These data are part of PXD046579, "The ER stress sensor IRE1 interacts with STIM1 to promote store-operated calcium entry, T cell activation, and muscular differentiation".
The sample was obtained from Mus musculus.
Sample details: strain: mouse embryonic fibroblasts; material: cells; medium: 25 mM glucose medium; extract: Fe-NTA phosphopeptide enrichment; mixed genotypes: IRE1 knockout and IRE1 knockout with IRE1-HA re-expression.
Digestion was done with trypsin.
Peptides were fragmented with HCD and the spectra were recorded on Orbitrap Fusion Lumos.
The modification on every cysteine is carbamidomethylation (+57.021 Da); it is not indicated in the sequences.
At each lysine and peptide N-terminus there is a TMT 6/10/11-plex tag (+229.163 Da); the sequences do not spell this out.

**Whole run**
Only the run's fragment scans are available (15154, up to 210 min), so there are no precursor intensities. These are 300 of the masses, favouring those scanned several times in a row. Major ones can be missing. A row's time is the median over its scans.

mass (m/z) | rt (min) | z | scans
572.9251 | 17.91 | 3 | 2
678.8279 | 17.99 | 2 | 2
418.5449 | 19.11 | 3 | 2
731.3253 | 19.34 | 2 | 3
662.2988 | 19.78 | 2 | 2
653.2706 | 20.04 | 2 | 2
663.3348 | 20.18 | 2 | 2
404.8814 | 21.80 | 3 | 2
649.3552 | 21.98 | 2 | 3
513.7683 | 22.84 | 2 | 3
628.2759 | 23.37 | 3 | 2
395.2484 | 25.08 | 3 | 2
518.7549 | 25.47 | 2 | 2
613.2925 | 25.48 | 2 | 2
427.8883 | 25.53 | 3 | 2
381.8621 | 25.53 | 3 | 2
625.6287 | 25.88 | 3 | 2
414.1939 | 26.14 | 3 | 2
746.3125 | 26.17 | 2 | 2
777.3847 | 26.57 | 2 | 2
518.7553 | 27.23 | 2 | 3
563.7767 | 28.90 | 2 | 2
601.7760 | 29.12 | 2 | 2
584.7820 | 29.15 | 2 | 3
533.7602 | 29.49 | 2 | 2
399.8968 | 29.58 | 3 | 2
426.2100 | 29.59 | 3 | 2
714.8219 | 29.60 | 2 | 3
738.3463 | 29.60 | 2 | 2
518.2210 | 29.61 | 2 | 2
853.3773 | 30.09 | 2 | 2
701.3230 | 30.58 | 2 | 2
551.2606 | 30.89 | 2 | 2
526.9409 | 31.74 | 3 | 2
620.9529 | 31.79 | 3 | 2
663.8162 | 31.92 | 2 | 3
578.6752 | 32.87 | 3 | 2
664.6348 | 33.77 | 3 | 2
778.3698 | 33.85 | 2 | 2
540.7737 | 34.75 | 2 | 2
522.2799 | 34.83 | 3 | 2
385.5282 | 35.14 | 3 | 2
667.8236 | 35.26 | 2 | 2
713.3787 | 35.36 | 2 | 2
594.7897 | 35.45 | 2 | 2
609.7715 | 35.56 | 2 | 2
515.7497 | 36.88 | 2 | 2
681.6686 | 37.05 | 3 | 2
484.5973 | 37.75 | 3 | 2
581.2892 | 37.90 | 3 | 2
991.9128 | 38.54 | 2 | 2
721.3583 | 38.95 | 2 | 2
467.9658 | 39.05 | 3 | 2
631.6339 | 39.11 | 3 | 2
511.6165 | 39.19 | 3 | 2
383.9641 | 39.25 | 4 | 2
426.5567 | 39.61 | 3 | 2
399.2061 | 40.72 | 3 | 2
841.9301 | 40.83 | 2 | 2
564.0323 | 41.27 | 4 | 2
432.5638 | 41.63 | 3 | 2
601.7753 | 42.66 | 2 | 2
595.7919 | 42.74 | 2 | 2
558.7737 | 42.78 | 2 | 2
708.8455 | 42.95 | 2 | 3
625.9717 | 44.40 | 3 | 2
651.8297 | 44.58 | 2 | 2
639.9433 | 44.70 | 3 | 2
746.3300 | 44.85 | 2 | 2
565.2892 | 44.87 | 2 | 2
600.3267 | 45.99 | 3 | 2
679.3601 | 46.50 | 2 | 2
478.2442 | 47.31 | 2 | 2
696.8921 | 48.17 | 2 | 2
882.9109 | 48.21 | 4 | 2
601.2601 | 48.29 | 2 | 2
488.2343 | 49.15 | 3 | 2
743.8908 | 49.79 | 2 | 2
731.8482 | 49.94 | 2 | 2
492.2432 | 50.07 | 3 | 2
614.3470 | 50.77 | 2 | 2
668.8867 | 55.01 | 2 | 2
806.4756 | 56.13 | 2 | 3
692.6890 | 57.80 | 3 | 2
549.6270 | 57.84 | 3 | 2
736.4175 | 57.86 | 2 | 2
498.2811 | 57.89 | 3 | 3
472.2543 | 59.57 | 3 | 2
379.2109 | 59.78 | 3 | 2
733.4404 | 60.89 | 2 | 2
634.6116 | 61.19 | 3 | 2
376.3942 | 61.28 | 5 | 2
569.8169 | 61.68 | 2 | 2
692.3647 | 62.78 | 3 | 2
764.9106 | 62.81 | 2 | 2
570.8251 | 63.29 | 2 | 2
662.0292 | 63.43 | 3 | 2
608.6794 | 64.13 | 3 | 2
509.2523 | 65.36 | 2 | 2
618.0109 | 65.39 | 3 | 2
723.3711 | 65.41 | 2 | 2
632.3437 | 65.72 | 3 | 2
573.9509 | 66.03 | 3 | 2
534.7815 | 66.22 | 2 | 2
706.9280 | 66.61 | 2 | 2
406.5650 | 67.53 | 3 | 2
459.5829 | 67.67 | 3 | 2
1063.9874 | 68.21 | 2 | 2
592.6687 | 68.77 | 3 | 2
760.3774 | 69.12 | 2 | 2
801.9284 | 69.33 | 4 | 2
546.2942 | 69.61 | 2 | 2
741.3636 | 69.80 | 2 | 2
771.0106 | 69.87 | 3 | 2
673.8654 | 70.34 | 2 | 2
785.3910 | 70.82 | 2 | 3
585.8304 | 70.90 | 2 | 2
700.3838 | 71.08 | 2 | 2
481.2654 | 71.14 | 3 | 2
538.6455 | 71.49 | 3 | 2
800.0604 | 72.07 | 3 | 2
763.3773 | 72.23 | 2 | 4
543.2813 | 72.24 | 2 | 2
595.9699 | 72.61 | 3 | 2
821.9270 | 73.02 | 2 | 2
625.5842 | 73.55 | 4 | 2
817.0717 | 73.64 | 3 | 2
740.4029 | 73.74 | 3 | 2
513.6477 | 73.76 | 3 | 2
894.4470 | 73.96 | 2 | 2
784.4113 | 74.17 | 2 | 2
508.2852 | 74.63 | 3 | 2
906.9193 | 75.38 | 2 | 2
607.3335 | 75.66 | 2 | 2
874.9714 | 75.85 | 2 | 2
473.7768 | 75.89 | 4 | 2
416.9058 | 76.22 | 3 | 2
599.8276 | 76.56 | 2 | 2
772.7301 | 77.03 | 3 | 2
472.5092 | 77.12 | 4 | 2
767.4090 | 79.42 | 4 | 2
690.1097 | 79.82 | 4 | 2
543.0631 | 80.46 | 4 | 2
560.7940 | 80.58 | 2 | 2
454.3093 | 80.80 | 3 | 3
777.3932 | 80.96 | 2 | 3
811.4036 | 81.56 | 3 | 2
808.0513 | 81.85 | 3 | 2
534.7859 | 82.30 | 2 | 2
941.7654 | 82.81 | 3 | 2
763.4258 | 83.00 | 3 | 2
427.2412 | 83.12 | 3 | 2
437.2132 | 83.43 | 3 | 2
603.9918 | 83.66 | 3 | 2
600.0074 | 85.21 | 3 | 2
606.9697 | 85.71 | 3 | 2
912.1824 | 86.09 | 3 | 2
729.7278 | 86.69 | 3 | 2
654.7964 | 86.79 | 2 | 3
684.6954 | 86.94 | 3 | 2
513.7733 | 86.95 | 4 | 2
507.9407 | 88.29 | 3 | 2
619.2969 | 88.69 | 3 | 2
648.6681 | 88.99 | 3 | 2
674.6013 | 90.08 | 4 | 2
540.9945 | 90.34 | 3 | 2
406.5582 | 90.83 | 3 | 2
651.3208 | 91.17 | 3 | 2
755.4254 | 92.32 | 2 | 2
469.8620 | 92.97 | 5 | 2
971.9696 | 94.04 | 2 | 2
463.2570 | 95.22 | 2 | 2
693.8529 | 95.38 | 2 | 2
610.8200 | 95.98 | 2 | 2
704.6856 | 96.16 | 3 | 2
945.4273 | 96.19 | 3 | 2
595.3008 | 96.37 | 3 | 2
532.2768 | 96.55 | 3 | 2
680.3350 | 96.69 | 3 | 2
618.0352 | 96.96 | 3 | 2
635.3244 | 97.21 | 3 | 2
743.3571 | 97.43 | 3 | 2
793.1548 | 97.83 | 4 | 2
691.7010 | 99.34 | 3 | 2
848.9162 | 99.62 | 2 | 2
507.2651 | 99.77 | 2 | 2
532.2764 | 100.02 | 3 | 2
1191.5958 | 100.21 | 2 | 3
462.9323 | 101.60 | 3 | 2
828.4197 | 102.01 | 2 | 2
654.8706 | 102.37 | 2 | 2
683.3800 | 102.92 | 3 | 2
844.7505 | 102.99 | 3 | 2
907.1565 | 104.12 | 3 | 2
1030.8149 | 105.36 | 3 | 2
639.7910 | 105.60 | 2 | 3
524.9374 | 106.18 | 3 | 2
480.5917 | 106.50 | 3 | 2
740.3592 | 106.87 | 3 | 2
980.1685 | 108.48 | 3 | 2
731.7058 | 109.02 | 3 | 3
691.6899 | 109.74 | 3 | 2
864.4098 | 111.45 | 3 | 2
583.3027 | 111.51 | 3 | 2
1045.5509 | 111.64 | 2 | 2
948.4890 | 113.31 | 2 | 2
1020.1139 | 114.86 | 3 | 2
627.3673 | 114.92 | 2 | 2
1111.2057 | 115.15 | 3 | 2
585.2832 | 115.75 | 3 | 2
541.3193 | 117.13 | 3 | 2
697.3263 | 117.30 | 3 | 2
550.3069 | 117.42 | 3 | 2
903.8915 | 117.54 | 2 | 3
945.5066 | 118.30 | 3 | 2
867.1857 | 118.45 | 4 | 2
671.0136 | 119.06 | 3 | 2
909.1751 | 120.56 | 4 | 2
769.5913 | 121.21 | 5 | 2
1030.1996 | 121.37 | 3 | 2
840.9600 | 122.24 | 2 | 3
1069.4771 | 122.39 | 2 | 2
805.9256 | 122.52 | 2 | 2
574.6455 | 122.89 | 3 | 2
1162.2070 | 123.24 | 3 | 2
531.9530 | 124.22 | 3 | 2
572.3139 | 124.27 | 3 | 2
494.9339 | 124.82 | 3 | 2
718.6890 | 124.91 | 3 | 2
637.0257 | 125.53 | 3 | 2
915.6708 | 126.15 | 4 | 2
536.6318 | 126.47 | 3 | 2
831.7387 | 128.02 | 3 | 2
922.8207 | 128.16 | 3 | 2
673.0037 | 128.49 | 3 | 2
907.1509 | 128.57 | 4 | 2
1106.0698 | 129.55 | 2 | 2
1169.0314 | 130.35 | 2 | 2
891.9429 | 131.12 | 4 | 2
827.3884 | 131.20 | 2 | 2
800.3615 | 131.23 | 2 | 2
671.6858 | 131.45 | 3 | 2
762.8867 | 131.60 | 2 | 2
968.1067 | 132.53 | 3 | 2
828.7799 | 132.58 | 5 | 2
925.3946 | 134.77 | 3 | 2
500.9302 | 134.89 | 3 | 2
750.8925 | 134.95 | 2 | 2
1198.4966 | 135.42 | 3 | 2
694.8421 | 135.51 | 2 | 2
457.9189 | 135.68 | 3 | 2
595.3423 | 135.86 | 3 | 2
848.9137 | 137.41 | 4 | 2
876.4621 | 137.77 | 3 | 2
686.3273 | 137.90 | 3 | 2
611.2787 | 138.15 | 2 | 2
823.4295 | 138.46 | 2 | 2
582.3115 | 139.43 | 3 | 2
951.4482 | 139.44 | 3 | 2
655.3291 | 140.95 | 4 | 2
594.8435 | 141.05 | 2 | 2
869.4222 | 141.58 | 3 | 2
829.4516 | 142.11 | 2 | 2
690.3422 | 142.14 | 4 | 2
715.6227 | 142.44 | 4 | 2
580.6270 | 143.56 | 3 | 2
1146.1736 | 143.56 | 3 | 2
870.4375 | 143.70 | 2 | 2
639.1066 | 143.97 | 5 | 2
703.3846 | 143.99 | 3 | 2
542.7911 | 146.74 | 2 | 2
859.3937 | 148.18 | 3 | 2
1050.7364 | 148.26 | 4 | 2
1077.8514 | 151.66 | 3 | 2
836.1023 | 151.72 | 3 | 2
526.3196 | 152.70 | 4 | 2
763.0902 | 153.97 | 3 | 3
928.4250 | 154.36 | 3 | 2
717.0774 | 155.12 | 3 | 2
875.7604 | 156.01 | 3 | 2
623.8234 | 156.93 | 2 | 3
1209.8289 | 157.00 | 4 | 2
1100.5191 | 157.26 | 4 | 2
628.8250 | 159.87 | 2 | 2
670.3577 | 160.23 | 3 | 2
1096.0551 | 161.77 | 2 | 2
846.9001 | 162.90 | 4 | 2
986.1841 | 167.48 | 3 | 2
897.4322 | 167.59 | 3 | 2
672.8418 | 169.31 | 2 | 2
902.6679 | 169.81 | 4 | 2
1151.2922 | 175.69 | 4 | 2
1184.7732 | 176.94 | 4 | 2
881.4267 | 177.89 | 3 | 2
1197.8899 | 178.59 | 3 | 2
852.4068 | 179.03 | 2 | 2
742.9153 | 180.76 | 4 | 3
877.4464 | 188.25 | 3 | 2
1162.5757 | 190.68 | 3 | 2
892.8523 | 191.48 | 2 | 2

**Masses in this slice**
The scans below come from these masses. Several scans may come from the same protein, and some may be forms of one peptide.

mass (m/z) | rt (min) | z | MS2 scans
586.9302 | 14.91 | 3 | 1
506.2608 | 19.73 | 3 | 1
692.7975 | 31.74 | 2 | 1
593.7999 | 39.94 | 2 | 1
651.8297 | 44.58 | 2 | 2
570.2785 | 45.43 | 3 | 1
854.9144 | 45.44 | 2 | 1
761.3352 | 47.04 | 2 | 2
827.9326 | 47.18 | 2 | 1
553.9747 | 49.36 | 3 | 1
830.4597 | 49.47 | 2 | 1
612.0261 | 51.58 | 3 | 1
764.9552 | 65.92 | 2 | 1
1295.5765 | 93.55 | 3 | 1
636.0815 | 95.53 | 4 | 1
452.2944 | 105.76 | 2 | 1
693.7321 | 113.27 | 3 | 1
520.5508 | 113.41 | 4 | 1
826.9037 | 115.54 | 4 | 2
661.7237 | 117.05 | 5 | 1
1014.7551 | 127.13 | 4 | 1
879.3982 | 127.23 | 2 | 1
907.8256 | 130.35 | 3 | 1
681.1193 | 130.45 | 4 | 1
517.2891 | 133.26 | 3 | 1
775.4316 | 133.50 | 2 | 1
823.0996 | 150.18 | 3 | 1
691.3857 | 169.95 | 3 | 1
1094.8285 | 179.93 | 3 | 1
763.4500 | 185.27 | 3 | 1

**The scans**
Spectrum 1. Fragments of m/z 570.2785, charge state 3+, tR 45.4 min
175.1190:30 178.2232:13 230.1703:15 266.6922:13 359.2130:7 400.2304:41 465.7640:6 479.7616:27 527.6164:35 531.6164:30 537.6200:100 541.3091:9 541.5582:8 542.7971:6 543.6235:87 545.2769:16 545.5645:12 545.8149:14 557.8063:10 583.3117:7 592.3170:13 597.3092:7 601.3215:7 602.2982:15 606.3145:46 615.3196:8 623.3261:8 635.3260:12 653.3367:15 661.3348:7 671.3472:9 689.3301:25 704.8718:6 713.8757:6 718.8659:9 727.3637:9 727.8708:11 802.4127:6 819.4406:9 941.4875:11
Best match: EGEGSLRPSS(ph)PQR
Estimated confidence: 95%
Other contenders: none found
Protein: Probable ATP-dependent RNA helicase DDX59 (Ddx59, Q9DBN9)
Peaks accounted for:
- 175.1190: y1
- 400.2304: y3
- 359.2130: b1
- 545.2769: b3
- 602.2982: b4
- 689.3301: b5
- 802.4127: b6
- 479.7616: b7^2
- 653.3367: y6-H3PO4
- 941.4875: b7-NH3
- 606.3145: b10-H3PO4^2
- 718.8659: b12-H3PO4^2
- 661.3348: a5
- 537.6200: prec-H3PO4^3
- 230.1703: cleaved tag

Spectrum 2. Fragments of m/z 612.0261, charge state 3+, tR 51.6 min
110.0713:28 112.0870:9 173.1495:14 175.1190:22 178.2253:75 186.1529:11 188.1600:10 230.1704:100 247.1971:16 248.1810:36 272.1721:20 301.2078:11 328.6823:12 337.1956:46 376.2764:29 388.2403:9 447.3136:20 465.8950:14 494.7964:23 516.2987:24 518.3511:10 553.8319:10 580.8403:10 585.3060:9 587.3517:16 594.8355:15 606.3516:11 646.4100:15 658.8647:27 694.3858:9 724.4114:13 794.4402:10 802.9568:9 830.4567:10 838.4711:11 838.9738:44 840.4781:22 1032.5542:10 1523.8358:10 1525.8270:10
Best match: NTKGEAEQAAK
Estimated confidence: 99%
Other contenders: none found
Protein: Interleukin-1 receptor accessory protein (Il1rap, Q61730)
Peaks accounted for:
- 376.2764: y1
- 447.3136: y2
- 518.3511: y3
- 646.4100: y4
- 1032.5542: y8
- 494.7964: b5^2
- 594.8355: b7^2
- 658.8647: b8^2
- 694.3858: b9^2
- 606.3516: prec-NH3^3
- 230.1704: cleaved tag

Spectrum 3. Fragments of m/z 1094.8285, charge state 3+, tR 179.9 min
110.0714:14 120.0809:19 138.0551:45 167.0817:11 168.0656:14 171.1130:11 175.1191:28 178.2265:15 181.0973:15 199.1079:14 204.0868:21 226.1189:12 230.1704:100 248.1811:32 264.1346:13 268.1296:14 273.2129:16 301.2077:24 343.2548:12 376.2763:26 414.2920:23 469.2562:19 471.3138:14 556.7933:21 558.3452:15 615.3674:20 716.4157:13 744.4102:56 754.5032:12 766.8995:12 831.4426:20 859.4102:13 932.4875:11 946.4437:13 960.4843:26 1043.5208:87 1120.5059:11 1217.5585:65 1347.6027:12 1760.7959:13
Best match: AIGSGESET(ph)PPSTPTSQEPSSSGGFEFFR
Estimated confidence: 75%
Other contenders: AIGSGESETPPST(ph)PTSQEPSSSGGFEFFR (10%); AIGSGESETPPSTPTS(ph)QEPSSSGGFEFFR (5%); AIGSGESETPPS(ph)TPTSQEPSSSGGFEFFR (5%)
Protein: Guanine nucleotide exchange factor subunit RIC1 (Ric1, Q69ZJ7)
Fragments explained for the first candidate:
- 175.1191: y1
- 469.2562: y3
- 859.4102: y7
- 946.4437: y8
- 1120.5059: y10
- 1217.5585: y11
- 301.2077: b1
- 414.2920: b2
- 471.3138: b3
- 558.3452: b4
- 615.3674: b5
- 744.4102: b6
- 831.4426: b7
- 960.4843: b8
- 1043.5208: b9-H3PO4
- 273.2129: a1
- 716.4157: a6
- 932.4875: a8
- 171.1130: int IG
- 181.0973: int TP-H2O
- 199.1079: int TP
- 120.0809: imm F
- 230.1704: cleaved tag

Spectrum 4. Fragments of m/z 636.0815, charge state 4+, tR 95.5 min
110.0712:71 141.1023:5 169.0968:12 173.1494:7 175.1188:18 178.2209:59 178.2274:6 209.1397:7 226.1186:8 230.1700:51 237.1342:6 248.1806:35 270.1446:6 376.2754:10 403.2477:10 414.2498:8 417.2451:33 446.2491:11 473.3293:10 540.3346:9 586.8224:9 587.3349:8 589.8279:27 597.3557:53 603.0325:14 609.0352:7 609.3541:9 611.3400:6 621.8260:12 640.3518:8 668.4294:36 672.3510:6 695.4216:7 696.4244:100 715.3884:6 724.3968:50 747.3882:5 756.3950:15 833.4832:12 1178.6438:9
Best match: GPGVGVHVPATPQGS(ph)PM(ox)KDR
Estimated confidence: 85%
Other contenders: none found
Protein: Tubulin-specific chaperone cofactor E-like protein (Tbcel, Q8C5W3)
Peaks accounted for:
- 175.1188: y1
- 446.2491: y5^2
- 540.3346: b4
- 597.3557: b5
- 696.4244: b6
- 833.4832: b7
- 417.2451: b7^2
- 414.2498: y5-CH4SO^2
- 621.8260: y9-H3PO4^2
- 672.3510: y10-H3PO4^2
- 756.3950: y12-H3PO4^2
- 668.4294: a6
- 141.1023: int PA-CO
- 169.0968: int PA
- 209.1397: int VH-CO
- 226.1186: int PQ
- 237.1342: int VH
- 270.1446: int PAT
- 110.0712: imm H
- 230.1700: cleaved tag

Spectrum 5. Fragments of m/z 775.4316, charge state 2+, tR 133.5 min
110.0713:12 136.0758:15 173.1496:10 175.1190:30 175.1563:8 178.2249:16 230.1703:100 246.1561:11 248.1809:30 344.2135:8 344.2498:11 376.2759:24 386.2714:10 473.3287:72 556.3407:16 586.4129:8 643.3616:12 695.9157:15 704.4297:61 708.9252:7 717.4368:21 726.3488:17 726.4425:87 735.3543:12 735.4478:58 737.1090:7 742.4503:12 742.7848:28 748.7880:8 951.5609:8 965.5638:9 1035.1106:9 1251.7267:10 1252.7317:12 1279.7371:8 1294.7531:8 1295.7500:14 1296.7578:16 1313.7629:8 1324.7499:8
Best match: RTS(ph)FYLPK
Estimated confidence: 85%
Other contenders: RT(ph)SFYLPK (5%); RTSFY(ph)LPK (5%)
Protein: Ras association domain-containing protein 1 (Rassf1, Q99MK9)
Fragments explained for the first candidate:
- 376.2759: y1
- 473.3287: y2
- 586.4129: y3
- 386.2714: b1
- 965.5638: y6-H3PO4
- 556.3407: b3-H3PO4
- 726.4425: prec-H3PO4^2
- 136.0758: imm Y
- 230.1703: cleaved tag

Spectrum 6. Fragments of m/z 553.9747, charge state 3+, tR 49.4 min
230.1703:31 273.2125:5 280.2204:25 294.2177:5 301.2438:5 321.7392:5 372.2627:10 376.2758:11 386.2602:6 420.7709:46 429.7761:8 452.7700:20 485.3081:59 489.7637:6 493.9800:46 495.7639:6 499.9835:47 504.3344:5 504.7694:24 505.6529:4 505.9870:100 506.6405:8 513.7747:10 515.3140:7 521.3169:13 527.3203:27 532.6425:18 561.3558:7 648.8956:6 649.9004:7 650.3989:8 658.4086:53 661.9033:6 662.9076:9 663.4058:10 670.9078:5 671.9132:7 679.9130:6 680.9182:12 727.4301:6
Best match: KM(ox)TS(ph)PGQK
Estimated confidence: 95%
Other contenders: KM(ox)T(ph)SPGQK (5%)
Protein: WD repeat-containing protein 43 (Wdr43, Q6ZQL4)
Fragments explained for the first candidate:
- 376.2758: y1
- 504.3344: y2
- 561.3558: y3
- 658.4086: y4
- 294.2177: b1^2
- 727.4301: y5-H3PO4
- 452.7700: b4-H3PO4^2
- 521.3169: prec-H3PO4^3
- 532.6425: prec-CH4SO^3
- 230.1703: cleaved tag

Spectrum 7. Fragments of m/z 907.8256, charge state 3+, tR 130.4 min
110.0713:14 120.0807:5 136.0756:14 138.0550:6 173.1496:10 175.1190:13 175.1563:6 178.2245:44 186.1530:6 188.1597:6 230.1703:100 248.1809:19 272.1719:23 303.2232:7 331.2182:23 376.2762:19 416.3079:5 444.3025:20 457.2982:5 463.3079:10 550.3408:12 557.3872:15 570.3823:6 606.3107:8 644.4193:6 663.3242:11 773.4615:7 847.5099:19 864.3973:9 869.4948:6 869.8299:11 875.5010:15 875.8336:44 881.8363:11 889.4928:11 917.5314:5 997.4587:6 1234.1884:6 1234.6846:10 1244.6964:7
Best match: TLLSETSSQSSKS(ph)PSLSSK
Estimated confidence: 45%
Other contenders: TLLSETSS(ph)QSSKSPSLSSK (15%); TLLSETS(ph)SQSSKSPSLSSK (15%); TLLSETSSQSS(ph)KSPSLSSK (10%)
Protein: Ubiquitin carboxyl-terminal hydrolase 24 (Usp24, B1AY13), if the peptide is right
Fragments explained for the first candidate:
- 376.2762: y1
- 463.3079: y2
- 550.3408: y3
- 847.5099: y6
- 331.2182: b1
- 444.3025: b2
- 557.3872: b3
- 644.4193: b4
- 773.4615: b5
- 303.2232: a1
- 416.3079: a2
- 230.1703: cleaved tag

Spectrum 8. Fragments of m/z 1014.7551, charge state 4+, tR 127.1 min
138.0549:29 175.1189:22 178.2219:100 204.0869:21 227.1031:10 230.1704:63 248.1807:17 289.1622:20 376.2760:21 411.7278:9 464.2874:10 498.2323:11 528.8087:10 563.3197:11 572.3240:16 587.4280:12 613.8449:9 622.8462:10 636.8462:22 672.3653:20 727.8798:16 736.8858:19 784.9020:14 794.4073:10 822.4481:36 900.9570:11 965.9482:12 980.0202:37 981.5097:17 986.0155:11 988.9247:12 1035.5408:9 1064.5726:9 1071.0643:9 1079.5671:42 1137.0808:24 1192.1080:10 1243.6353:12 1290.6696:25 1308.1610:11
Best match: KS(ph)PSSESEAENVDAQPQSTVRPEEIPPIPENR
Estimated confidence: 65%
Other contenders: KSPSS(ph)ESEAENVDAQPQSTVRPEEIPPIPENR (15%); KSPS(ph)SESEAENVDAQPQSTVRPEEIPPIPENR (10%)
Protein: Peptidyl-prolyl cis-trans isomerase G (Ppig, A2AR02)
Fragments explained for the first candidate:
- 175.1189: y1
- 289.1622: y2
- 822.4481: y7
- 411.7278: y7^2
- 1064.5726: y9
- 1290.6696: y11
- 980.0202: y17^2
- 1079.5671: y19^2
- 1137.0808: y20^2
- 1243.6353: y22^2
- 1308.1610: y23^2
- 587.4280: b1
- 498.2323: y4-NH3
- 1035.5408: y18-NH3^2
- 464.2874: b5-H3PO4^2
- 528.8087: b6-H3PO4^2
- 572.3240: b7-H3PO4^2
- 636.8462: b8-H3PO4^2
- 672.3653: b9-H3PO4^2
- 736.8858: b10-H3PO4^2
- 900.9570: b13-H3PO4^2
- 227.1031: int PE
- 230.1704: cleaved tag

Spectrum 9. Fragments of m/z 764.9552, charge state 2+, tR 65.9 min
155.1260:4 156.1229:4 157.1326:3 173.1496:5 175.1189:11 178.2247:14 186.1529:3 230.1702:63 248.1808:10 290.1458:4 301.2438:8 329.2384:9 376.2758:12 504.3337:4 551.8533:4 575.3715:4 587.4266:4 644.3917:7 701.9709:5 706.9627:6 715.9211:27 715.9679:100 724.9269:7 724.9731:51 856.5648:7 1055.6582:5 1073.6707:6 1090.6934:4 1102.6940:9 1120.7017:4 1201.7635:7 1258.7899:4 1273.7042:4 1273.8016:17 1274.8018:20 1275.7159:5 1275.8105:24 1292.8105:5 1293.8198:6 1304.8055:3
Best match: VTKS(ph)AQK
Estimated confidence: 95%
Other contenders: none found
Protein: Elongation factor 1-alpha 1 (Eef1a1, P10126) (or a close relative)
Peaks accounted for:
- 376.2758: y1
- 504.3337: y2
- 575.3715: y3
- 329.2384: b1
- 644.3917: y4-H3PO4
- 1102.6940: y6-H3PO4
- 551.8533: y6-H3PO4^2
- 856.5648: b4-H3PO4
- 1055.6582: b6-H3PO4
- 301.2438: a1
- 715.9679: prec-H3PO4^2
- 230.1702: cleaved tag

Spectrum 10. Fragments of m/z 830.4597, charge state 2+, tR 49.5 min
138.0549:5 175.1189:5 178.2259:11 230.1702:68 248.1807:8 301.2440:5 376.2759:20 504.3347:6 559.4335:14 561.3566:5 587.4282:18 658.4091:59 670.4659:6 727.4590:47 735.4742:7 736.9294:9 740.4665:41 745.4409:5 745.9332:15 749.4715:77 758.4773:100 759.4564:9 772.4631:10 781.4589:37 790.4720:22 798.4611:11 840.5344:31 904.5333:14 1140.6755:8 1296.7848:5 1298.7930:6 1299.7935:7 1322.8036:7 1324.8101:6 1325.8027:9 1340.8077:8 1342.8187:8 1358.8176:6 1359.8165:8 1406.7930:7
The same neutral mass as scan 6, at another charge and at about the same time. A modification may sit on another residue here, which would move the fragments between the two sites. Recurring here: scan 6's y1, y2, y3 and y4.
Best match: KM(ox)T(ph)SPGQK
Estimated confidence: 85%
Other contenders: KM(ox)TS(ph)PGQK (15%)
Protein: WD repeat-containing protein 43 (Wdr43, Q6ZQL4)
Fragments explained for the first candidate:
- 376.2759: y1
- 504.3347: y2
- 561.3566: y3
- 658.4091: y4
- 745.4409: y5
- 587.4282: b1
- 670.4659: b2-CH4SO
- 904.5333: b4-H3PO4
- 559.4335: a1
- 798.4611: prec-CH4SO^2
- 230.1702: cleaved tag

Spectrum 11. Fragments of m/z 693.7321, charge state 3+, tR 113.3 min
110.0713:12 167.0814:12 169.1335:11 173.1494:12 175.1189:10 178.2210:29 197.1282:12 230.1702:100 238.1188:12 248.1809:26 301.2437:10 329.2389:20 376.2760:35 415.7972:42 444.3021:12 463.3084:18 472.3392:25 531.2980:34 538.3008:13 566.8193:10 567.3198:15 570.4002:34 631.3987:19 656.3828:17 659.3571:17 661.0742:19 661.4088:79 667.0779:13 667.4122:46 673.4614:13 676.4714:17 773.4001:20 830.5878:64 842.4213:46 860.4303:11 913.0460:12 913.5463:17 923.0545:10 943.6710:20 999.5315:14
Best match: VSDQNS(ph)PVLPKK
Estimated confidence: 99%
Other contenders: none found
Protein: Ubiquitin carboxyl-terminal hydrolase 24 (Usp24, B1AY13)
Peaks accounted for:
- 376.2760: y1
- 830.5878: y3
- 415.7972: y3^2
- 943.6710: y4
- 472.3392: y4^2
- 570.4002: y6^2
- 329.2389: b1
- 531.2980: b3
- 659.3571: b4
- 773.4001: b5
- 842.4213: b6-H3PO4
- 301.2437: a1
- 661.0742: prec-H3PO4^3
- 169.1335: int PV-CO
- 197.1282: int PV
- 230.1702: cleaved tag

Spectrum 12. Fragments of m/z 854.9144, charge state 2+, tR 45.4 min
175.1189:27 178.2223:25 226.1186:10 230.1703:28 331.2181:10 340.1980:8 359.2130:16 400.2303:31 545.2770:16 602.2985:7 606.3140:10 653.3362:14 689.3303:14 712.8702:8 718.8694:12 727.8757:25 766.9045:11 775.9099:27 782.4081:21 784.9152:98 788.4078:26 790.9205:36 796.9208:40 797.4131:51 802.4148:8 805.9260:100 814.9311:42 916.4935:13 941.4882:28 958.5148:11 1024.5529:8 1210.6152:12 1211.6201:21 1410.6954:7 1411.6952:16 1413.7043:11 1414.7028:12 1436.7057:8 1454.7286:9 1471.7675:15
The same neutral mass as scan 1, at another charge and at about the same time. The peaks in common include that scan's b1, b3, b4, b5, b6, y1 and y3.
Best match: EGEGSLRPSS(ph)PQR
Estimated confidence: 90%
Other contenders: EGEGSLRPS(ph)SPQR (5%)
Protein: Probable ATP-dependent RNA helicase DDX59 (Ddx59, Q9DBN9)
Fragments explained for the first candidate:
- 175.1189: y1
- 400.2303: y3
- 359.2130: b1
- 545.2770: b3
- 602.2985: b4
- 689.3303: b5
- 802.4148: b6
- 958.5148: b7
- 653.3362: y6-H3PO4
- 941.4882: b7-NH3
- 1211.6201: b10-H3PO4
- 606.3140: b10-H3PO4^2
- 718.8694: b12-H3PO4^2
- 331.2181: a1
- 805.9260: prec-H3PO4^2
- 230.1703: cleaved tag

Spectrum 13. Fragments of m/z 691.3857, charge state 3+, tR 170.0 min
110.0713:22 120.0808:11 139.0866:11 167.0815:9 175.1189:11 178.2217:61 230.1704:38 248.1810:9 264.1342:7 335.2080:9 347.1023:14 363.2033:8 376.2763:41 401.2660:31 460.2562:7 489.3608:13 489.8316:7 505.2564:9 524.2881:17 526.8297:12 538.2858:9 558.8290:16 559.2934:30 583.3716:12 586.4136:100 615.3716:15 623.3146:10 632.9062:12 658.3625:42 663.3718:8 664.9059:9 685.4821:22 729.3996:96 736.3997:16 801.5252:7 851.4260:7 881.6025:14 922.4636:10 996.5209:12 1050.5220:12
Best match: EAEVAPTS(ph)PPVVPLK
Estimated confidence: 80%
Other contenders: EAEVAPT(ph)SPPVVPLK (20%)
Protein: KAT8 regulatory NSL complex subunit 1 (Kansl1, Q80TG1)
Fragments explained for the first candidate:
- 376.2763: y1
- 489.3608: y2
- 586.4136: y3
- 685.4821: y4
- 881.6025: y6
- 489.8316: y7^2
- 559.2934: b3
- 658.3625: b4
- 729.3996: b5
- 663.3718: y10-H2O^2
- 996.5209: b8-H3PO4
- 230.1704: cleaved tag

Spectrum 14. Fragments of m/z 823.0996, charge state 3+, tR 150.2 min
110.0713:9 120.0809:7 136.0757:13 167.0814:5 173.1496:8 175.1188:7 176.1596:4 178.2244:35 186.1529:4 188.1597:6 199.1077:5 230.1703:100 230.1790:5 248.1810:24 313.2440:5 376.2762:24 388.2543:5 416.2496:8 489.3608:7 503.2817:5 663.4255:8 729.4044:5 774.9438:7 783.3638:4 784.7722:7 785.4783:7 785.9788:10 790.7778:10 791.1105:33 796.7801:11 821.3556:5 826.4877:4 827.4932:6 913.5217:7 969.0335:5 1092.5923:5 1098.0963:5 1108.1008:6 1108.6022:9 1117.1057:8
Best match: WSS(ph)NDKQGLSYSSLK
Estimated confidence: 85%
Other contenders: WSSNDKQGLS(ph)YSSLK (5%)
Protein: Interleukin-1 receptor accessory protein (Il1rap, Q61730)
Fragments explained for the first candidate:
- 376.2762: y1
- 489.3608: y2
- 663.4255: y4
- 826.4877: y5
- 913.5217: y6
- 416.2496: b1
- 503.2817: b2
- 388.2543: a1
- 136.0757: imm Y
- 230.1703: cleaved tag

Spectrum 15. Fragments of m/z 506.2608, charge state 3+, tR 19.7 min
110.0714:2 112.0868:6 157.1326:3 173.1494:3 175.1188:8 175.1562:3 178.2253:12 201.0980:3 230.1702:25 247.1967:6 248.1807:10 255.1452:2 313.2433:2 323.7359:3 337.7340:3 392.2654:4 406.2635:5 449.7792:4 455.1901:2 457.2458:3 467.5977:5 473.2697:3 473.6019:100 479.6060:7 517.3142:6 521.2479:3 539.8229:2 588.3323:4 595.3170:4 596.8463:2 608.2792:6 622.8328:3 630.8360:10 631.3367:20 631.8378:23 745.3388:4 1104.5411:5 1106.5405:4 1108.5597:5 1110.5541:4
Best match: SKHSYNS(ph)R
Estimated confidence: 99%
Other contenders: none found
Protein: Peptidyl-prolyl cis-trans isomerase G (Ppig, A2AR02)
Peaks accounted for:
- 175.1188: y1
- 337.7340: b2^2
- 406.2635: b3^2
- 449.7792: b4^2
- 588.3323: b6^2
- 521.2479: y4-H3PO4
- 608.2792: y5-H3PO4
- 745.3388: y6-H3PO4
- 473.6019: prec-H3PO4^3
- 110.0714: imm H
- 112.0868: imm R-NH3
- 230.1702: cleaved tag

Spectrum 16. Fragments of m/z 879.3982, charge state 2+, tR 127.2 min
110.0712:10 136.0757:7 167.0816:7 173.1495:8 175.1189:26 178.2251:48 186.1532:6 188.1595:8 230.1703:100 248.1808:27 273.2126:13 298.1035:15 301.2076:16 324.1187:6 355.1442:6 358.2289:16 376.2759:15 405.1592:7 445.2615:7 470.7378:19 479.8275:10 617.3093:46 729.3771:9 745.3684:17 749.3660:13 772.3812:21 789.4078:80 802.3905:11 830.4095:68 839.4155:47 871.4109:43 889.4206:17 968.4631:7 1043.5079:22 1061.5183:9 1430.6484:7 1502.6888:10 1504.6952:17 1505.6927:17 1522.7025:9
Best match: AGSGDQGS(ph)PPCFLR
Estimated confidence: 99%
Other contenders: none found
Protein: Obscurin-like protein 1 (Obsl1, D3YYU8)
Peaks accounted for:
- 175.1189: y1
- 789.4078: y6
- 301.2076: b1
- 358.2289: b2
- 445.2615: b3
- 617.3093: b5
- 745.3684: b6
- 802.3905: b7
- 772.3812: y6-NH3
- 1043.5079: y9-H3PO4
- 871.4109: b8-H3PO4
- 968.4631: b9-H3PO4
- 273.2126: a1
- 830.4095: prec-H3PO4^2
- 355.1442: int PPC
- 405.1592: int PCF
- 230.1703: cleaved tag

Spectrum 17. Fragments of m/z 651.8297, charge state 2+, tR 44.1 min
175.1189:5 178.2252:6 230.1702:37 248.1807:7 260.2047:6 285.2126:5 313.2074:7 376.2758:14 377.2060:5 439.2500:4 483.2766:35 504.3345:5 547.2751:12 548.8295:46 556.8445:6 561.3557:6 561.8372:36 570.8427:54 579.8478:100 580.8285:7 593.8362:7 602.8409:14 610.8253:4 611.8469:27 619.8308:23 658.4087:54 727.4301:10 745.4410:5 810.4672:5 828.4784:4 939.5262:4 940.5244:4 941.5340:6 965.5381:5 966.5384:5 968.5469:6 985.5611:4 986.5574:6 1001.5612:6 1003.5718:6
Against scan 6, this peptide measures about 357.26 Da lighter. Recurring here: that scan's y1, y2, y3 and y4.
Best match: M(ox)T(ph)SPGQK
Estimated confidence: 55%
Other contenders: M(ox)TS(ph)PGQK (45%)
Protein: WD repeat-containing protein 43 (Wdr43, Q6ZQL4)
Fragments explained for the first candidate:
- 376.2758: y1
- 504.3345: y2
- 561.3557: y3
- 658.4087: y4
- 745.4410: y5
- 377.2060: b1
- 727.4301: y5-H2O
- 828.4784: y6-H3PO4
- 547.2751: b3-H3PO4
- 602.8409: prec-H3PO4^2
- 619.8308: prec-CH4SO^2
- 230.1702: cleaved tag

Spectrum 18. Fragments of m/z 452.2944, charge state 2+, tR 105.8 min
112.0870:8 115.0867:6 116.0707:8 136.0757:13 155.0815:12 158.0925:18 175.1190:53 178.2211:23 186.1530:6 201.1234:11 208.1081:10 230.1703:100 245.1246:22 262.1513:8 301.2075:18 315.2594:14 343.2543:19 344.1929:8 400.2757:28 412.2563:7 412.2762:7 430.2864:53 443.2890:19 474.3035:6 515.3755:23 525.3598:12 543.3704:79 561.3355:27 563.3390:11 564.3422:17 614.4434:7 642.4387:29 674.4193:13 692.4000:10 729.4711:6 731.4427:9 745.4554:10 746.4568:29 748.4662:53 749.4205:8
Best match: no confident match

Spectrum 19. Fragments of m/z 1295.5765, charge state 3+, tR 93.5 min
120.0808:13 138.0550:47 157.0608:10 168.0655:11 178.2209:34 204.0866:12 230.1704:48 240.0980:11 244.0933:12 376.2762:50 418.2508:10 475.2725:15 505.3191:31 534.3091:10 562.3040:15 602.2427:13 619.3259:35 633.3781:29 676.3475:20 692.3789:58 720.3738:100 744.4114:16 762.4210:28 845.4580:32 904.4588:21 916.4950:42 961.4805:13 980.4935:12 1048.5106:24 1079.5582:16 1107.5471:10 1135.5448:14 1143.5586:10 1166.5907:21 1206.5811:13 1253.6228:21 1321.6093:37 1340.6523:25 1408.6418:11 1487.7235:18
Best match: TSGSGTPSGSSADSSTSSSSSSSGAFSSSYAM(ox)EQEK
Estimated confidence: 99%
Other contenders: none found
Protein: Ubiquitin carboxyl-terminal hydrolase 24 (Usp24, B1AY13)
Peaks accounted for:
- 376.2762: y1
- 505.3191: y2
- 633.3781: y3
- 762.4210: y4
- 980.4935: y6
- 1143.5586: y7
- 418.2508: b2
- 475.2725: b3
- 562.3040: b4
- 619.3259: b5
- 720.3738: b6
- 904.4588: b8
- 961.4805: b9
- 1048.5106: b10
- 1135.5448: b11
- 1206.5811: b12
- 1321.6093: b13
- 1408.6418: b14
- 744.4114: y4-H2O
- 845.4580: y5-CH4SO
- 916.4950: y6-CH4SO
- 1079.5582: y7-CH4SO
- 1166.5907: y8-CH4SO
- 1253.6228: y9-CH4SO
- 1340.6523: y10-CH4SO
- 1487.7235: y11-CH4SO
- 534.3091: a4
- 692.3789: a6
- 1107.5471: a11
- 120.0808: imm F
- 230.1704: cleaved tag

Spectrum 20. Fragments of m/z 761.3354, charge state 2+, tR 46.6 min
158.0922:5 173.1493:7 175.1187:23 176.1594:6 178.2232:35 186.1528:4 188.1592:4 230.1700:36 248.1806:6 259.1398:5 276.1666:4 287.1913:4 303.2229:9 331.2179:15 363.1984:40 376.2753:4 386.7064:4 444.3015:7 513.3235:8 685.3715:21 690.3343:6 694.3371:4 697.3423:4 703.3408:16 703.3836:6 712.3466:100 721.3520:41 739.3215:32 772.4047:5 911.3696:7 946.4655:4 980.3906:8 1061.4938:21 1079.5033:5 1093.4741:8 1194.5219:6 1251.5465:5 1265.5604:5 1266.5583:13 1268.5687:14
Best match: TLS(ph)GDSSSDSTR
Estimated confidence: 99%
Other contenders: none found
Protein: Lysine-specific demethylase 2A (Kdm2a, P59997)
Peaks accounted for:
- 175.1187: y1
- 276.1666: y2
- 363.1984: y3
- 739.3215: y7
- 911.3696: y9
- 331.2179: b1
- 444.3015: b2
- 158.0922: y1-NH3
- 259.1398: y2-NH3
- 980.3906: y10-H3PO4
- 1093.4741: y11-H3PO4
- 513.3235: b3-H3PO4
- 685.3715: b5-H3PO4
- 772.4047: b6-H3PO4
- 946.4655: b8-H3PO4
- 1061.4938: b9-H3PO4
- 303.2229: a1
- 712.3466: prec-H3PO4^2
- 230.1700: cleaved tag

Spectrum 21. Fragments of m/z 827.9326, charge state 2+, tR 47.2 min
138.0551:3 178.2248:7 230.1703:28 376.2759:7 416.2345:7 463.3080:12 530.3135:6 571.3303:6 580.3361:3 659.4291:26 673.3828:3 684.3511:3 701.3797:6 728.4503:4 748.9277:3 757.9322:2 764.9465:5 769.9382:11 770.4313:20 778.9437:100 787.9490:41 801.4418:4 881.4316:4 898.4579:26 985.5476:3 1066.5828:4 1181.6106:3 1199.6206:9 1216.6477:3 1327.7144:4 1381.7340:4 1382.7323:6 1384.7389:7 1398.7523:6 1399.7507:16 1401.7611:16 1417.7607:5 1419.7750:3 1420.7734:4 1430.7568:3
Best match: ADREQS(ph)PVSK
Estimated confidence: 99%
Other contenders: none found
Protein: Peptidyl-prolyl cis-trans isomerase G (Ppig, A2AR02)
Peaks accounted for:
- 376.2759: y1
- 463.3080: y2
- 659.4291: y4
- 416.2345: b2
- 701.3797: b4
- 728.4503: y5-H3PO4
- 985.5476: y7-H3PO4
- 571.3303: y8-H3PO4^2
- 684.3511: b4-NH3
- 898.4579: b6-H3PO4
- 1181.6106: b9-H3PO4
- 673.3828: a4
- 778.9437: prec-H3PO4^2
- 230.1703: cleaved tag

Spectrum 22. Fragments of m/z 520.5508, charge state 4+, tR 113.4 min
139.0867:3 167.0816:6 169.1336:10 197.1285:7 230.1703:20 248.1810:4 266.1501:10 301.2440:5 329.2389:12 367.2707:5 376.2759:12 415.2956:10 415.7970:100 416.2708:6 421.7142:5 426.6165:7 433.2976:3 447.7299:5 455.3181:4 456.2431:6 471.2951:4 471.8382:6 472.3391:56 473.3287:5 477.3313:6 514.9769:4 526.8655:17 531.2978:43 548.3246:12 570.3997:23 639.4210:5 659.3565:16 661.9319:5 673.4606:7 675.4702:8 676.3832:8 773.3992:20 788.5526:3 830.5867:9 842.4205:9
The same neutral mass as scan 11, in a different charge state and at about the same time. Recurring here: that scan's b3, b4, b5, y1, y3, y3^2, y4^2 and y6^2.
Best match: VSDQNS(ph)PVLPKK
Estimated confidence: 99%
Other contenders: none found
Protein: Ubiquitin carboxyl-terminal hydrolase 24 (Usp24, B1AY13)
Peaks accounted for:
- 376.2759: y1
- 367.2707: y2^2
- 830.5867: y3
- 415.7970: y3^2
- 472.3391: y4^2
- 570.3997: y6^2
- 329.2389: b1
- 416.2708: b2
- 531.2978: b3
- 659.3565: b4
- 773.3992: b5
- 661.9319: y8-H3PO4^2
- 842.4205: b6-H3PO4
- 301.2440: a1
- 169.1336: int PV-CO
- 197.1285: int PV
- 455.3181: int PK
- 230.1703: cleaved tag

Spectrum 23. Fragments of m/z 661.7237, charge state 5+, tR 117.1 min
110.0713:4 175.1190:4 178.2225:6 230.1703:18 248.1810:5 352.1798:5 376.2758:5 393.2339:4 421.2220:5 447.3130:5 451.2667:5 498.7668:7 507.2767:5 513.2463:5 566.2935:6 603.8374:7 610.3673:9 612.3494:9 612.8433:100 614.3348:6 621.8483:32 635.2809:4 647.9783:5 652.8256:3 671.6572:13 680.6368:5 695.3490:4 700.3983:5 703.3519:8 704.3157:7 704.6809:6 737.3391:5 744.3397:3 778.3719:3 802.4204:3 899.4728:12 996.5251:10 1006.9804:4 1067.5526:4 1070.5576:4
Best match: RPNEDS(ph)DEDEEKGAVVPPVHDIYR
Estimated confidence: 99%
Other contenders: none found
Protein: Cleavage stimulation factor subunit 3 (Cstf3, Q99LI7)
Peaks accounted for:
- 175.1190: y1
- 451.2667: y3
- 566.2935: y4
- 703.3519: y5
- 352.1798: y5^2
- 802.4204: y6
- 899.4728: y7
- 996.5251: y8
- 498.7668: y8^2
- 421.2220: b5^2
- 680.6368: b13^3
- 704.3157: b14^3
- 737.3391: b15^3
- 513.2463: b7-H3PO4^2
- 635.2809: b9-H3PO4^2
- 1006.9804: b14-H3PO4^2
- 110.0713: imm H
- 230.1703: cleaved tag

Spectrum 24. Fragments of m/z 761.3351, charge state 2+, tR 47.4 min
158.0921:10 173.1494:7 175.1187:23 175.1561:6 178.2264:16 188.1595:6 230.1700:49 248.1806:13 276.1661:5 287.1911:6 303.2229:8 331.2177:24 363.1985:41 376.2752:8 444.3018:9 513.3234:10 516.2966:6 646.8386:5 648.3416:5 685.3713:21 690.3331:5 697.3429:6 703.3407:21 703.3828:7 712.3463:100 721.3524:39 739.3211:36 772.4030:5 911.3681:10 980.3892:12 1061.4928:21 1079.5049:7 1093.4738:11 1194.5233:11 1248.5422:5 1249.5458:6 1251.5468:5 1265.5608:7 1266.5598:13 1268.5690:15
Same precursor as scan 20. The peaks in common include scan 20's b1, b2, y1, y2, y3, y7 and y9.
Best match: TLS(ph)GDSSSDSTR
Estimated confidence: 99%
Other contenders: none found
Protein: Lysine-specific demethylase 2A (Kdm2a, P59997)
Peaks accounted for:
- 175.1187: y1
- 276.1661: y2
- 363.1985: y3
- 739.3211: y7
- 911.3681: y9
- 331.2177: b1
- 444.3018: b2
- 158.0921: y1-NH3
- 980.3892: y10-H3PO4
- 1093.4738: y11-H3PO4
- 513.3234: b3-H3PO4
- 685.3713: b5-H3PO4
- 772.4030: b6-H3PO4
- 1061.4928: b9-H3PO4
- 303.2229: a1
- 712.3463: prec-H3PO4^2
- 230.1700: cleaved tag

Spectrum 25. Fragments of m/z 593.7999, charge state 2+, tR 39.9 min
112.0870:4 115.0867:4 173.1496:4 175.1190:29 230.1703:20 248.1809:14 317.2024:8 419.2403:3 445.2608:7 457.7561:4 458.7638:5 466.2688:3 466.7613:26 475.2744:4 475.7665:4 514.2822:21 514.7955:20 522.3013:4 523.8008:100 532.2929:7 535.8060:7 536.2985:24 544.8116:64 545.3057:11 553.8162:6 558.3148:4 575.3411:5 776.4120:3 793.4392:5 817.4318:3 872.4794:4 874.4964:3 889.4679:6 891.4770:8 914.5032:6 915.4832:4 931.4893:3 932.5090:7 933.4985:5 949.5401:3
Best match: SQS(ph)PFRR
Estimated confidence: 98%
Other contenders: none found
Protein: Ribosome biogenesis protein BOP1 (Bop1, P97452)
Peaks accounted for:
- 175.1190: y1
- 575.3411: y4
- 317.2024: b1
- 445.2608: b2
- 558.3148: y4-NH3
- 514.2822: b3-H3PO4
- 914.5032: b6-H3PO4
- 457.7561: b6-H3PO4^2
- 544.8116: prec-H3PO4^2
- 112.0870: imm R-NH3
- 230.1703: cleaved tag

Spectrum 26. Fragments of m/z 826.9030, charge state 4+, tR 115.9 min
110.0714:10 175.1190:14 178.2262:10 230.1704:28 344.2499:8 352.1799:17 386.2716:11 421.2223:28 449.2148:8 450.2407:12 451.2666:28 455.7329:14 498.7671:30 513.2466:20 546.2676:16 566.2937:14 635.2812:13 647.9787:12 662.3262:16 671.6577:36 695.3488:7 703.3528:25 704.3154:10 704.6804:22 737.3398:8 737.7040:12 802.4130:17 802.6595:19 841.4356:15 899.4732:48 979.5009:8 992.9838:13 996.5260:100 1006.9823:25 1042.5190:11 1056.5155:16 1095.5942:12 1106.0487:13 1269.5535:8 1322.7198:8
Same neutral mass as scan 23, at another charge. Recurring here: that scan's y1, y3, y4, y5, y5^2, y7, y8 and y8^2.
Best match: RPNEDS(ph)DEDEEKGAVVPPVHDIYR
Estimated confidence: 99%
Other contenders: none found
Protein: Cleavage stimulation factor subunit 3 (Cstf3, Q99LI7)
Peaks accounted for:
- 175.1190: y1
- 451.2666: y3
- 566.2937: y4
- 703.3528: y5
- 352.1799: y5^2
- 899.4732: y7
- 450.2407: y7^2
- 996.5260: y8
- 498.7671: y8^2
- 1095.5942: y9
- 1322.7198: y12
- 386.2716: b1
- 841.4356: b5
- 421.2223: b5^2
- 704.3154: b14^3
- 737.3398: b15^3
- 979.5009: y8-NH3
- 455.7329: b6-H3PO4^2
- 513.2466: b7-H3PO4^2
- 1269.5535: b9-H3PO4
- 635.2812: b9-H3PO4^2
- 1006.9823: b14-H3PO4^2
- 1056.5155: b15-H3PO4^2
- 1106.0487: b16-H3PO4^2
- 449.2148: int PVHD
- 546.2676: int PPVHD
- 110.0714: imm H
- 230.1704: cleaved tag

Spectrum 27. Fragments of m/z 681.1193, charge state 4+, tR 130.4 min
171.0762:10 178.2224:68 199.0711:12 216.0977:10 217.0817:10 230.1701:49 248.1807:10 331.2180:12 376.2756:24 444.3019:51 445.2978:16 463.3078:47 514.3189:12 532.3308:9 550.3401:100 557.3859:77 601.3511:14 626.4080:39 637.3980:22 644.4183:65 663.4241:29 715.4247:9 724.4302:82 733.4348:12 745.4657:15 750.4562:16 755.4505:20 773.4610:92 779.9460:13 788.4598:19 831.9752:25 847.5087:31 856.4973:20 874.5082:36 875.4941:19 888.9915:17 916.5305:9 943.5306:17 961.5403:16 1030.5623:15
Best match: TLLSETSSQSSKS(ph)PSLSSK
Estimated confidence: 95%
Other contenders: none found
Protein: Ubiquitin carboxyl-terminal hydrolase 24 (Usp24, B1AY13)
Peaks accounted for:
- 376.2756: y1
- 463.3078: y2
- 550.3401: y3
- 663.4241: y4
- 750.4562: y5
- 847.5087: y6
- 331.2180: b1
- 444.3019: b2
- 557.3859: b3
- 644.4183: b4
- 773.4610: b5
- 874.5082: b6
- 961.5403: b7
- 445.2978: y2-H2O
- 532.3308: y3-H2O
- 733.4348: y5-NH3
- 916.5305: y7-H3PO4
- 637.3980: y8-H3PO4^2
- 724.4302: y10-H3PO4^2
- 788.4598: y11-H3PO4^2
- 831.9752: y12-H3PO4^2
- 875.4941: y13-H3PO4^2
- 626.4080: b4-H2O
- 755.4505: b5-H2O
- 856.4973: b6-H2O
- 943.5306: b7-H2O
- 1030.5623: b8-H2O
- 888.9915: b13-H3PO4^2
- 745.4657: a5
- 199.0711: int SE-H2O
- 216.0977: int SQ
- 217.0817: int SE
- 230.1701: cleaved tag

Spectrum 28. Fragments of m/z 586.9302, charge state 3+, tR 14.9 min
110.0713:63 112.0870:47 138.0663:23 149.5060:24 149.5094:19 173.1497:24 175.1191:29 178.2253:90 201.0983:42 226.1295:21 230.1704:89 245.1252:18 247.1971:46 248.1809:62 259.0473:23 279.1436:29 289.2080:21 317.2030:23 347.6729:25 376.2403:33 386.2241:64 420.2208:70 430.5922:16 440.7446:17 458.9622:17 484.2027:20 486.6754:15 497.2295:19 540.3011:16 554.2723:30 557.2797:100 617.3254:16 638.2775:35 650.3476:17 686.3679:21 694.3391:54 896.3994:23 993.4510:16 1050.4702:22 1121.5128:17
Best match: SS(ph)PGAGPSDHHSASR
Estimated confidence: 99%
Other contenders: none found
Protein: Lysine-specific demethylase 2A (Kdm2a, P59997)
Peaks accounted for:
- 175.1191: y1
- 420.2208: y4
- 557.2797: y5
- 279.1436: y5^2
- 694.3391: y6
- 347.6729: y6^2
- 896.3994: y8
- 993.4510: y9
- 497.2295: y9^2
- 1050.4702: y10
- 1121.5128: y11
- 317.2030: b1
- 484.2027: b2
- 638.2775: b4
- 245.1252: y2-NH3
- 386.2241: b2-H3PO4
- 540.3011: b4-H3PO4
- 289.2080: a1
- 554.2723: prec-H3PO4^3
- 110.0713: imm H
- 112.0870: imm R-NH3
- 230.1704: cleaved tag

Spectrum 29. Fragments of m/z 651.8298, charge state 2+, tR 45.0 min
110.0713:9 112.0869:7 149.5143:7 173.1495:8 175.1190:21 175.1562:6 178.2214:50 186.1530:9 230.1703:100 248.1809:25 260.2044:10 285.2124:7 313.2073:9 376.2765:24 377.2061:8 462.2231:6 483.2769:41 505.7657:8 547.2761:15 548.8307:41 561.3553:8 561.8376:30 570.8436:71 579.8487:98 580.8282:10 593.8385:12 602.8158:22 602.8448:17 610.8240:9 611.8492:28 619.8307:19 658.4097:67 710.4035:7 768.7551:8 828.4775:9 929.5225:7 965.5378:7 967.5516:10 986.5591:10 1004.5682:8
Compared with scan 6, this peptide measures about 357.26 Da lighter. Recurring here: that scan's y1, y3 and y4.
Best match: M(ox)TS(ph)PGQK
Estimated confidence: 85%
Other contenders: M(ox)T(ph)SPGQK (10%)
Protein: WD repeat-containing protein 43 (Wdr43, Q6ZQL4)
Fragments explained for the first candidate:
- 376.2765: y1
- 561.3553: y3
- 658.4097: y4
- 377.2061: b1
- 828.4775: y6-H3PO4
- 547.2761: b3-H3PO4
- 602.8448: prec-H3PO4^2
- 619.8307: prec-CH4SO^2
- 230.1703: cleaved tag

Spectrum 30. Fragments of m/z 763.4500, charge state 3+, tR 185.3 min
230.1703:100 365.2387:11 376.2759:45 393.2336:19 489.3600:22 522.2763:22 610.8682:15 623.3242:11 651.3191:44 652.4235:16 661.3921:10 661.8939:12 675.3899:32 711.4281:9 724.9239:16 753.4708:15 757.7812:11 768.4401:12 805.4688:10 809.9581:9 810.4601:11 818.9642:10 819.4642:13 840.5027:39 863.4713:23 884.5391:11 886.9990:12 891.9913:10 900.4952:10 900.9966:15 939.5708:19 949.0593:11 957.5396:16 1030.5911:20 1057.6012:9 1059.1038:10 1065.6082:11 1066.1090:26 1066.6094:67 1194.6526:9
Best match: YEEIVKEVSTYIK
Estimated confidence: 99%
Other contenders: none found
Protein: Elongation factor 1-alpha 1 (Eef1a1, P10126)
Peaks accounted for:
- 376.2759: y1
- 489.3600: y2
- 652.4235: y3
- 753.4708: y4
- 840.5027: y5
- 939.5708: y6
- 393.2336: b1
- 522.2763: b2
- 651.3191: b3
- 863.4713: b5
- 610.8682: b6^2
- 675.3899: b7^2
- 724.9239: b8^2
- 768.4401: b9^2
- 818.9642: b10^2
- 900.4952: b11^2
- 809.9581: b10-H2O^2
- 365.2387: a1
- 623.3242: a3
- 757.7812: prec-NH3^3
- 230.1703: cleaved tag
- 810.4601: b10-H2O^2+i
- 819.4642: b10^2+i
- 900.9966: b11^2+i

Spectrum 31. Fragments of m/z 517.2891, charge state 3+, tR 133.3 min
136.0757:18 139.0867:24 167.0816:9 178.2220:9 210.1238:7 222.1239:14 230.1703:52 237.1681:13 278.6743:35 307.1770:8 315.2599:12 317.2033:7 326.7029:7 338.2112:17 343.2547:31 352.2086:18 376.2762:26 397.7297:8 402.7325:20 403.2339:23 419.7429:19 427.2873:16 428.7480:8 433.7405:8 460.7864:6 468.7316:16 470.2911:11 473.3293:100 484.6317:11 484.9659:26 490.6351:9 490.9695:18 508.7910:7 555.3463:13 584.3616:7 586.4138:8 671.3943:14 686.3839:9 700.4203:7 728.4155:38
The same neutral mass as scan 5, in a different charge state and at about the same time. Recurring here: that scan's y1, y2 and y3.
Best match: RTS(ph)FYLPK
Estimated confidence: 90%
Other contenders: RT(ph)SFYLPK (10%)
Protein: Ras association domain-containing protein 1 (Rassf1, Q99MK9)
Fragments explained for the first candidate:
- 376.2762: y1
- 473.3293: y2
- 237.1681: y2^2
- 586.4138: y3
- 470.2911: b2-NH3
- 278.6743: b3-H3PO4^2
- 352.2086: b4-H3PO4^2
- 433.7405: b5-H3PO4^2
- 484.6317: prec-H3PO4^3
- 136.0757: imm Y
- 230.1703: cleaved tag

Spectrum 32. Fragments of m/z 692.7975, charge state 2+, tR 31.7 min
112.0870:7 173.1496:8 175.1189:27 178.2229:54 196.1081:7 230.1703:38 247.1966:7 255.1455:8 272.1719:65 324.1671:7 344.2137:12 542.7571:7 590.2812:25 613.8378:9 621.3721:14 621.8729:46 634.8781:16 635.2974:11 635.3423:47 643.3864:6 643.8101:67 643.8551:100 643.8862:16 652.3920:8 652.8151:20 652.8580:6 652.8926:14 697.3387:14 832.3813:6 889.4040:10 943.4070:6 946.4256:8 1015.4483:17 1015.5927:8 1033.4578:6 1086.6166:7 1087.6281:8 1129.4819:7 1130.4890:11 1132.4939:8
Best match: NMDQGGGGS(ph)PR
Estimated confidence: 99%
Other contenders: none found
Protein: Ubiquitin carboxyl-terminal hydrolase 24 (Usp24, B1AY13)
Peaks accounted for:
- 175.1189: y1
- 272.1719: y2
- 344.2137: b1
- 590.2812: b3
- 832.3813: b6
- 889.4040: b7
- 946.4256: b8
- 255.1455: y2-NH3
- 697.3387: y8-H3PO4
- 943.4070: y10-H3PO4
- 1015.4483: b9-H3PO4
- 643.8101: prec-H3PO4^2
- 112.0870: imm R-NH3
- 230.1703: cleaved tag

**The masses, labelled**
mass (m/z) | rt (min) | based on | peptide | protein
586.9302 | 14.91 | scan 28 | SS(ph)PGAGPSDHHSASR | Kdm2a
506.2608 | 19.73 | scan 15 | SKHSYNS(ph)R | Ppig
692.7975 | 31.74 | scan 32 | NMDQGGGGS(ph)PR | Usp24
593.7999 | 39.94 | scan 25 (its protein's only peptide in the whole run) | SQS(ph)PFRR | Bop1 (rests on one peptide)
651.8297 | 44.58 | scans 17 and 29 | M(ox)TS(ph)PGQK (site uncertain) | Wdr43
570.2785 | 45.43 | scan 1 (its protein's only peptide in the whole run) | EGEGSLRPSS(ph)PQR | Ddx59 (rests on one peptide)
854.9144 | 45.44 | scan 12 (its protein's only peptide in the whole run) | EGEGSLRPSS(ph)PQR (site uncertain) | Ddx59 (rests on one peptide)
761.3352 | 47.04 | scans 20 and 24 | TLS(ph)GDSSSDSTR | Kdm2a
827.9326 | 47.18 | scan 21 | ADREQS(ph)PVSK | Ppig
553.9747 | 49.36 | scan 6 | KM(ox)TS(ph)PGQK (site uncertain) | Wdr43
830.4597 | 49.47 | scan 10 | KM(ox)T(ph)SPGQK (site uncertain) | Wdr43
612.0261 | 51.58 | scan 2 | NTKGEAEQAAK | Il1rap
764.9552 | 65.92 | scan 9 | VTKS(ph)AQK | Eef1a1 (or a close relative)
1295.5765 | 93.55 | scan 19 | TSGSGTPSGSSADSSTSSSSSSSGAFSSSYAM(ox)EQEK | Usp24
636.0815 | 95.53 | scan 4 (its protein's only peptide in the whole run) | GPGVGVHVPATPQGS(ph)PM(ox)KDR | Tbcel (rests on one peptide)
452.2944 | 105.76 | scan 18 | unassigned | -
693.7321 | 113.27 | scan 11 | VSDQNS(ph)PVLPKK | Usp24
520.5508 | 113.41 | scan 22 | VSDQNS(ph)PVLPKK | Usp24
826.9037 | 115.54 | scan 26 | RPNEDS(ph)DEDEEKGAVVPPVHDIYR | Cstf3
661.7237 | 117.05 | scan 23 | RPNEDS(ph)DEDEEKGAVVPPVHDIYR | Cstf3
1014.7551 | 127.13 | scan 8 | KS(ph)PSSESEAENVDAQPQSTVRPEEIPPIPENR (site uncertain) | Ppig
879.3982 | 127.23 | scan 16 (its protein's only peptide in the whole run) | AGSGDQGS(ph)PPCFLR | Obsl1 (rests on one peptide)
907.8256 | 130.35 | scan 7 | TLLSETSSQSSKS(ph)PSLSSK (only a guess) | Usp24, if the peptide is right
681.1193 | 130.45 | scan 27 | TLLSETSSQSSKS(ph)PSLSSK | Usp24
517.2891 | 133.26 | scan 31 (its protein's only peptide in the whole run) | RTS(ph)FYLPK (site uncertain) | Rassf1 (rests on one peptide)
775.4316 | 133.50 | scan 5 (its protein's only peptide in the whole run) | RTS(ph)FYLPK (site uncertain) | Rassf1 (rests on one peptide)
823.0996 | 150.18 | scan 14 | WSS(ph)NDKQGLSYSSLK (site uncertain) | Il1rap
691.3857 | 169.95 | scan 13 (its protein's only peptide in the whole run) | EAEVAPTS(ph)PPVVPLK (site uncertain) | Kansl1 (rests on one peptide)
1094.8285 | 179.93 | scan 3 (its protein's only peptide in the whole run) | AIGSGESET(ph)PPSTPTSQEPSSSGGFEFFR (site uncertain) | Ric1 (rests on one peptide)
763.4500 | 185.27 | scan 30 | YEEIVKEVSTYIK | Eef1a1

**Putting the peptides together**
- Scans 2 and 14: 2 peptides of Interleukin-1 receptor accessory protein (Il1rap, Q61730). These scans cover residues 336-346 and 554-568 of its 570 residues.
- Scans 6, 10, 17 and 29: 2 peptides of WD repeat-containing protein 43 (Wdr43, Q6ZQL4). These scans cover residues 585-592 of its 677 residues.
- Scans 8, 15 and 21: 3 peptides of Peptidyl-prolyl cis-trans isomerase G (Ppig, A2AR02). These scans cover residues 251-282, 553-560 and 680-689 of its 752 residues.
- Scans 9 and 30: 2 peptides of Elongation factor 1-alpha 1 (Eef1a1, P10126). These scans cover residues 167-179 and 451-457 of its 462 residues. 1 of the peptides could also come from a close relative.
- Scans 11, 19, 22, 27 and 32: 4 peptides of Ubiquitin carboxyl-terminal hydrolase 24 (Usp24, B1AY13). These scans cover residues 1031-1066, 1126-1144, 1932-1942 and 2039-2050 of its 2617 residues. Scan 7 may belong here too.
- Scans 20, 24 and 28: 2 peptides of Lysine-specific demethylase 2A (Kdm2a, P59997). These scans cover residues 420-431 and 739-753 of its 1161 residues.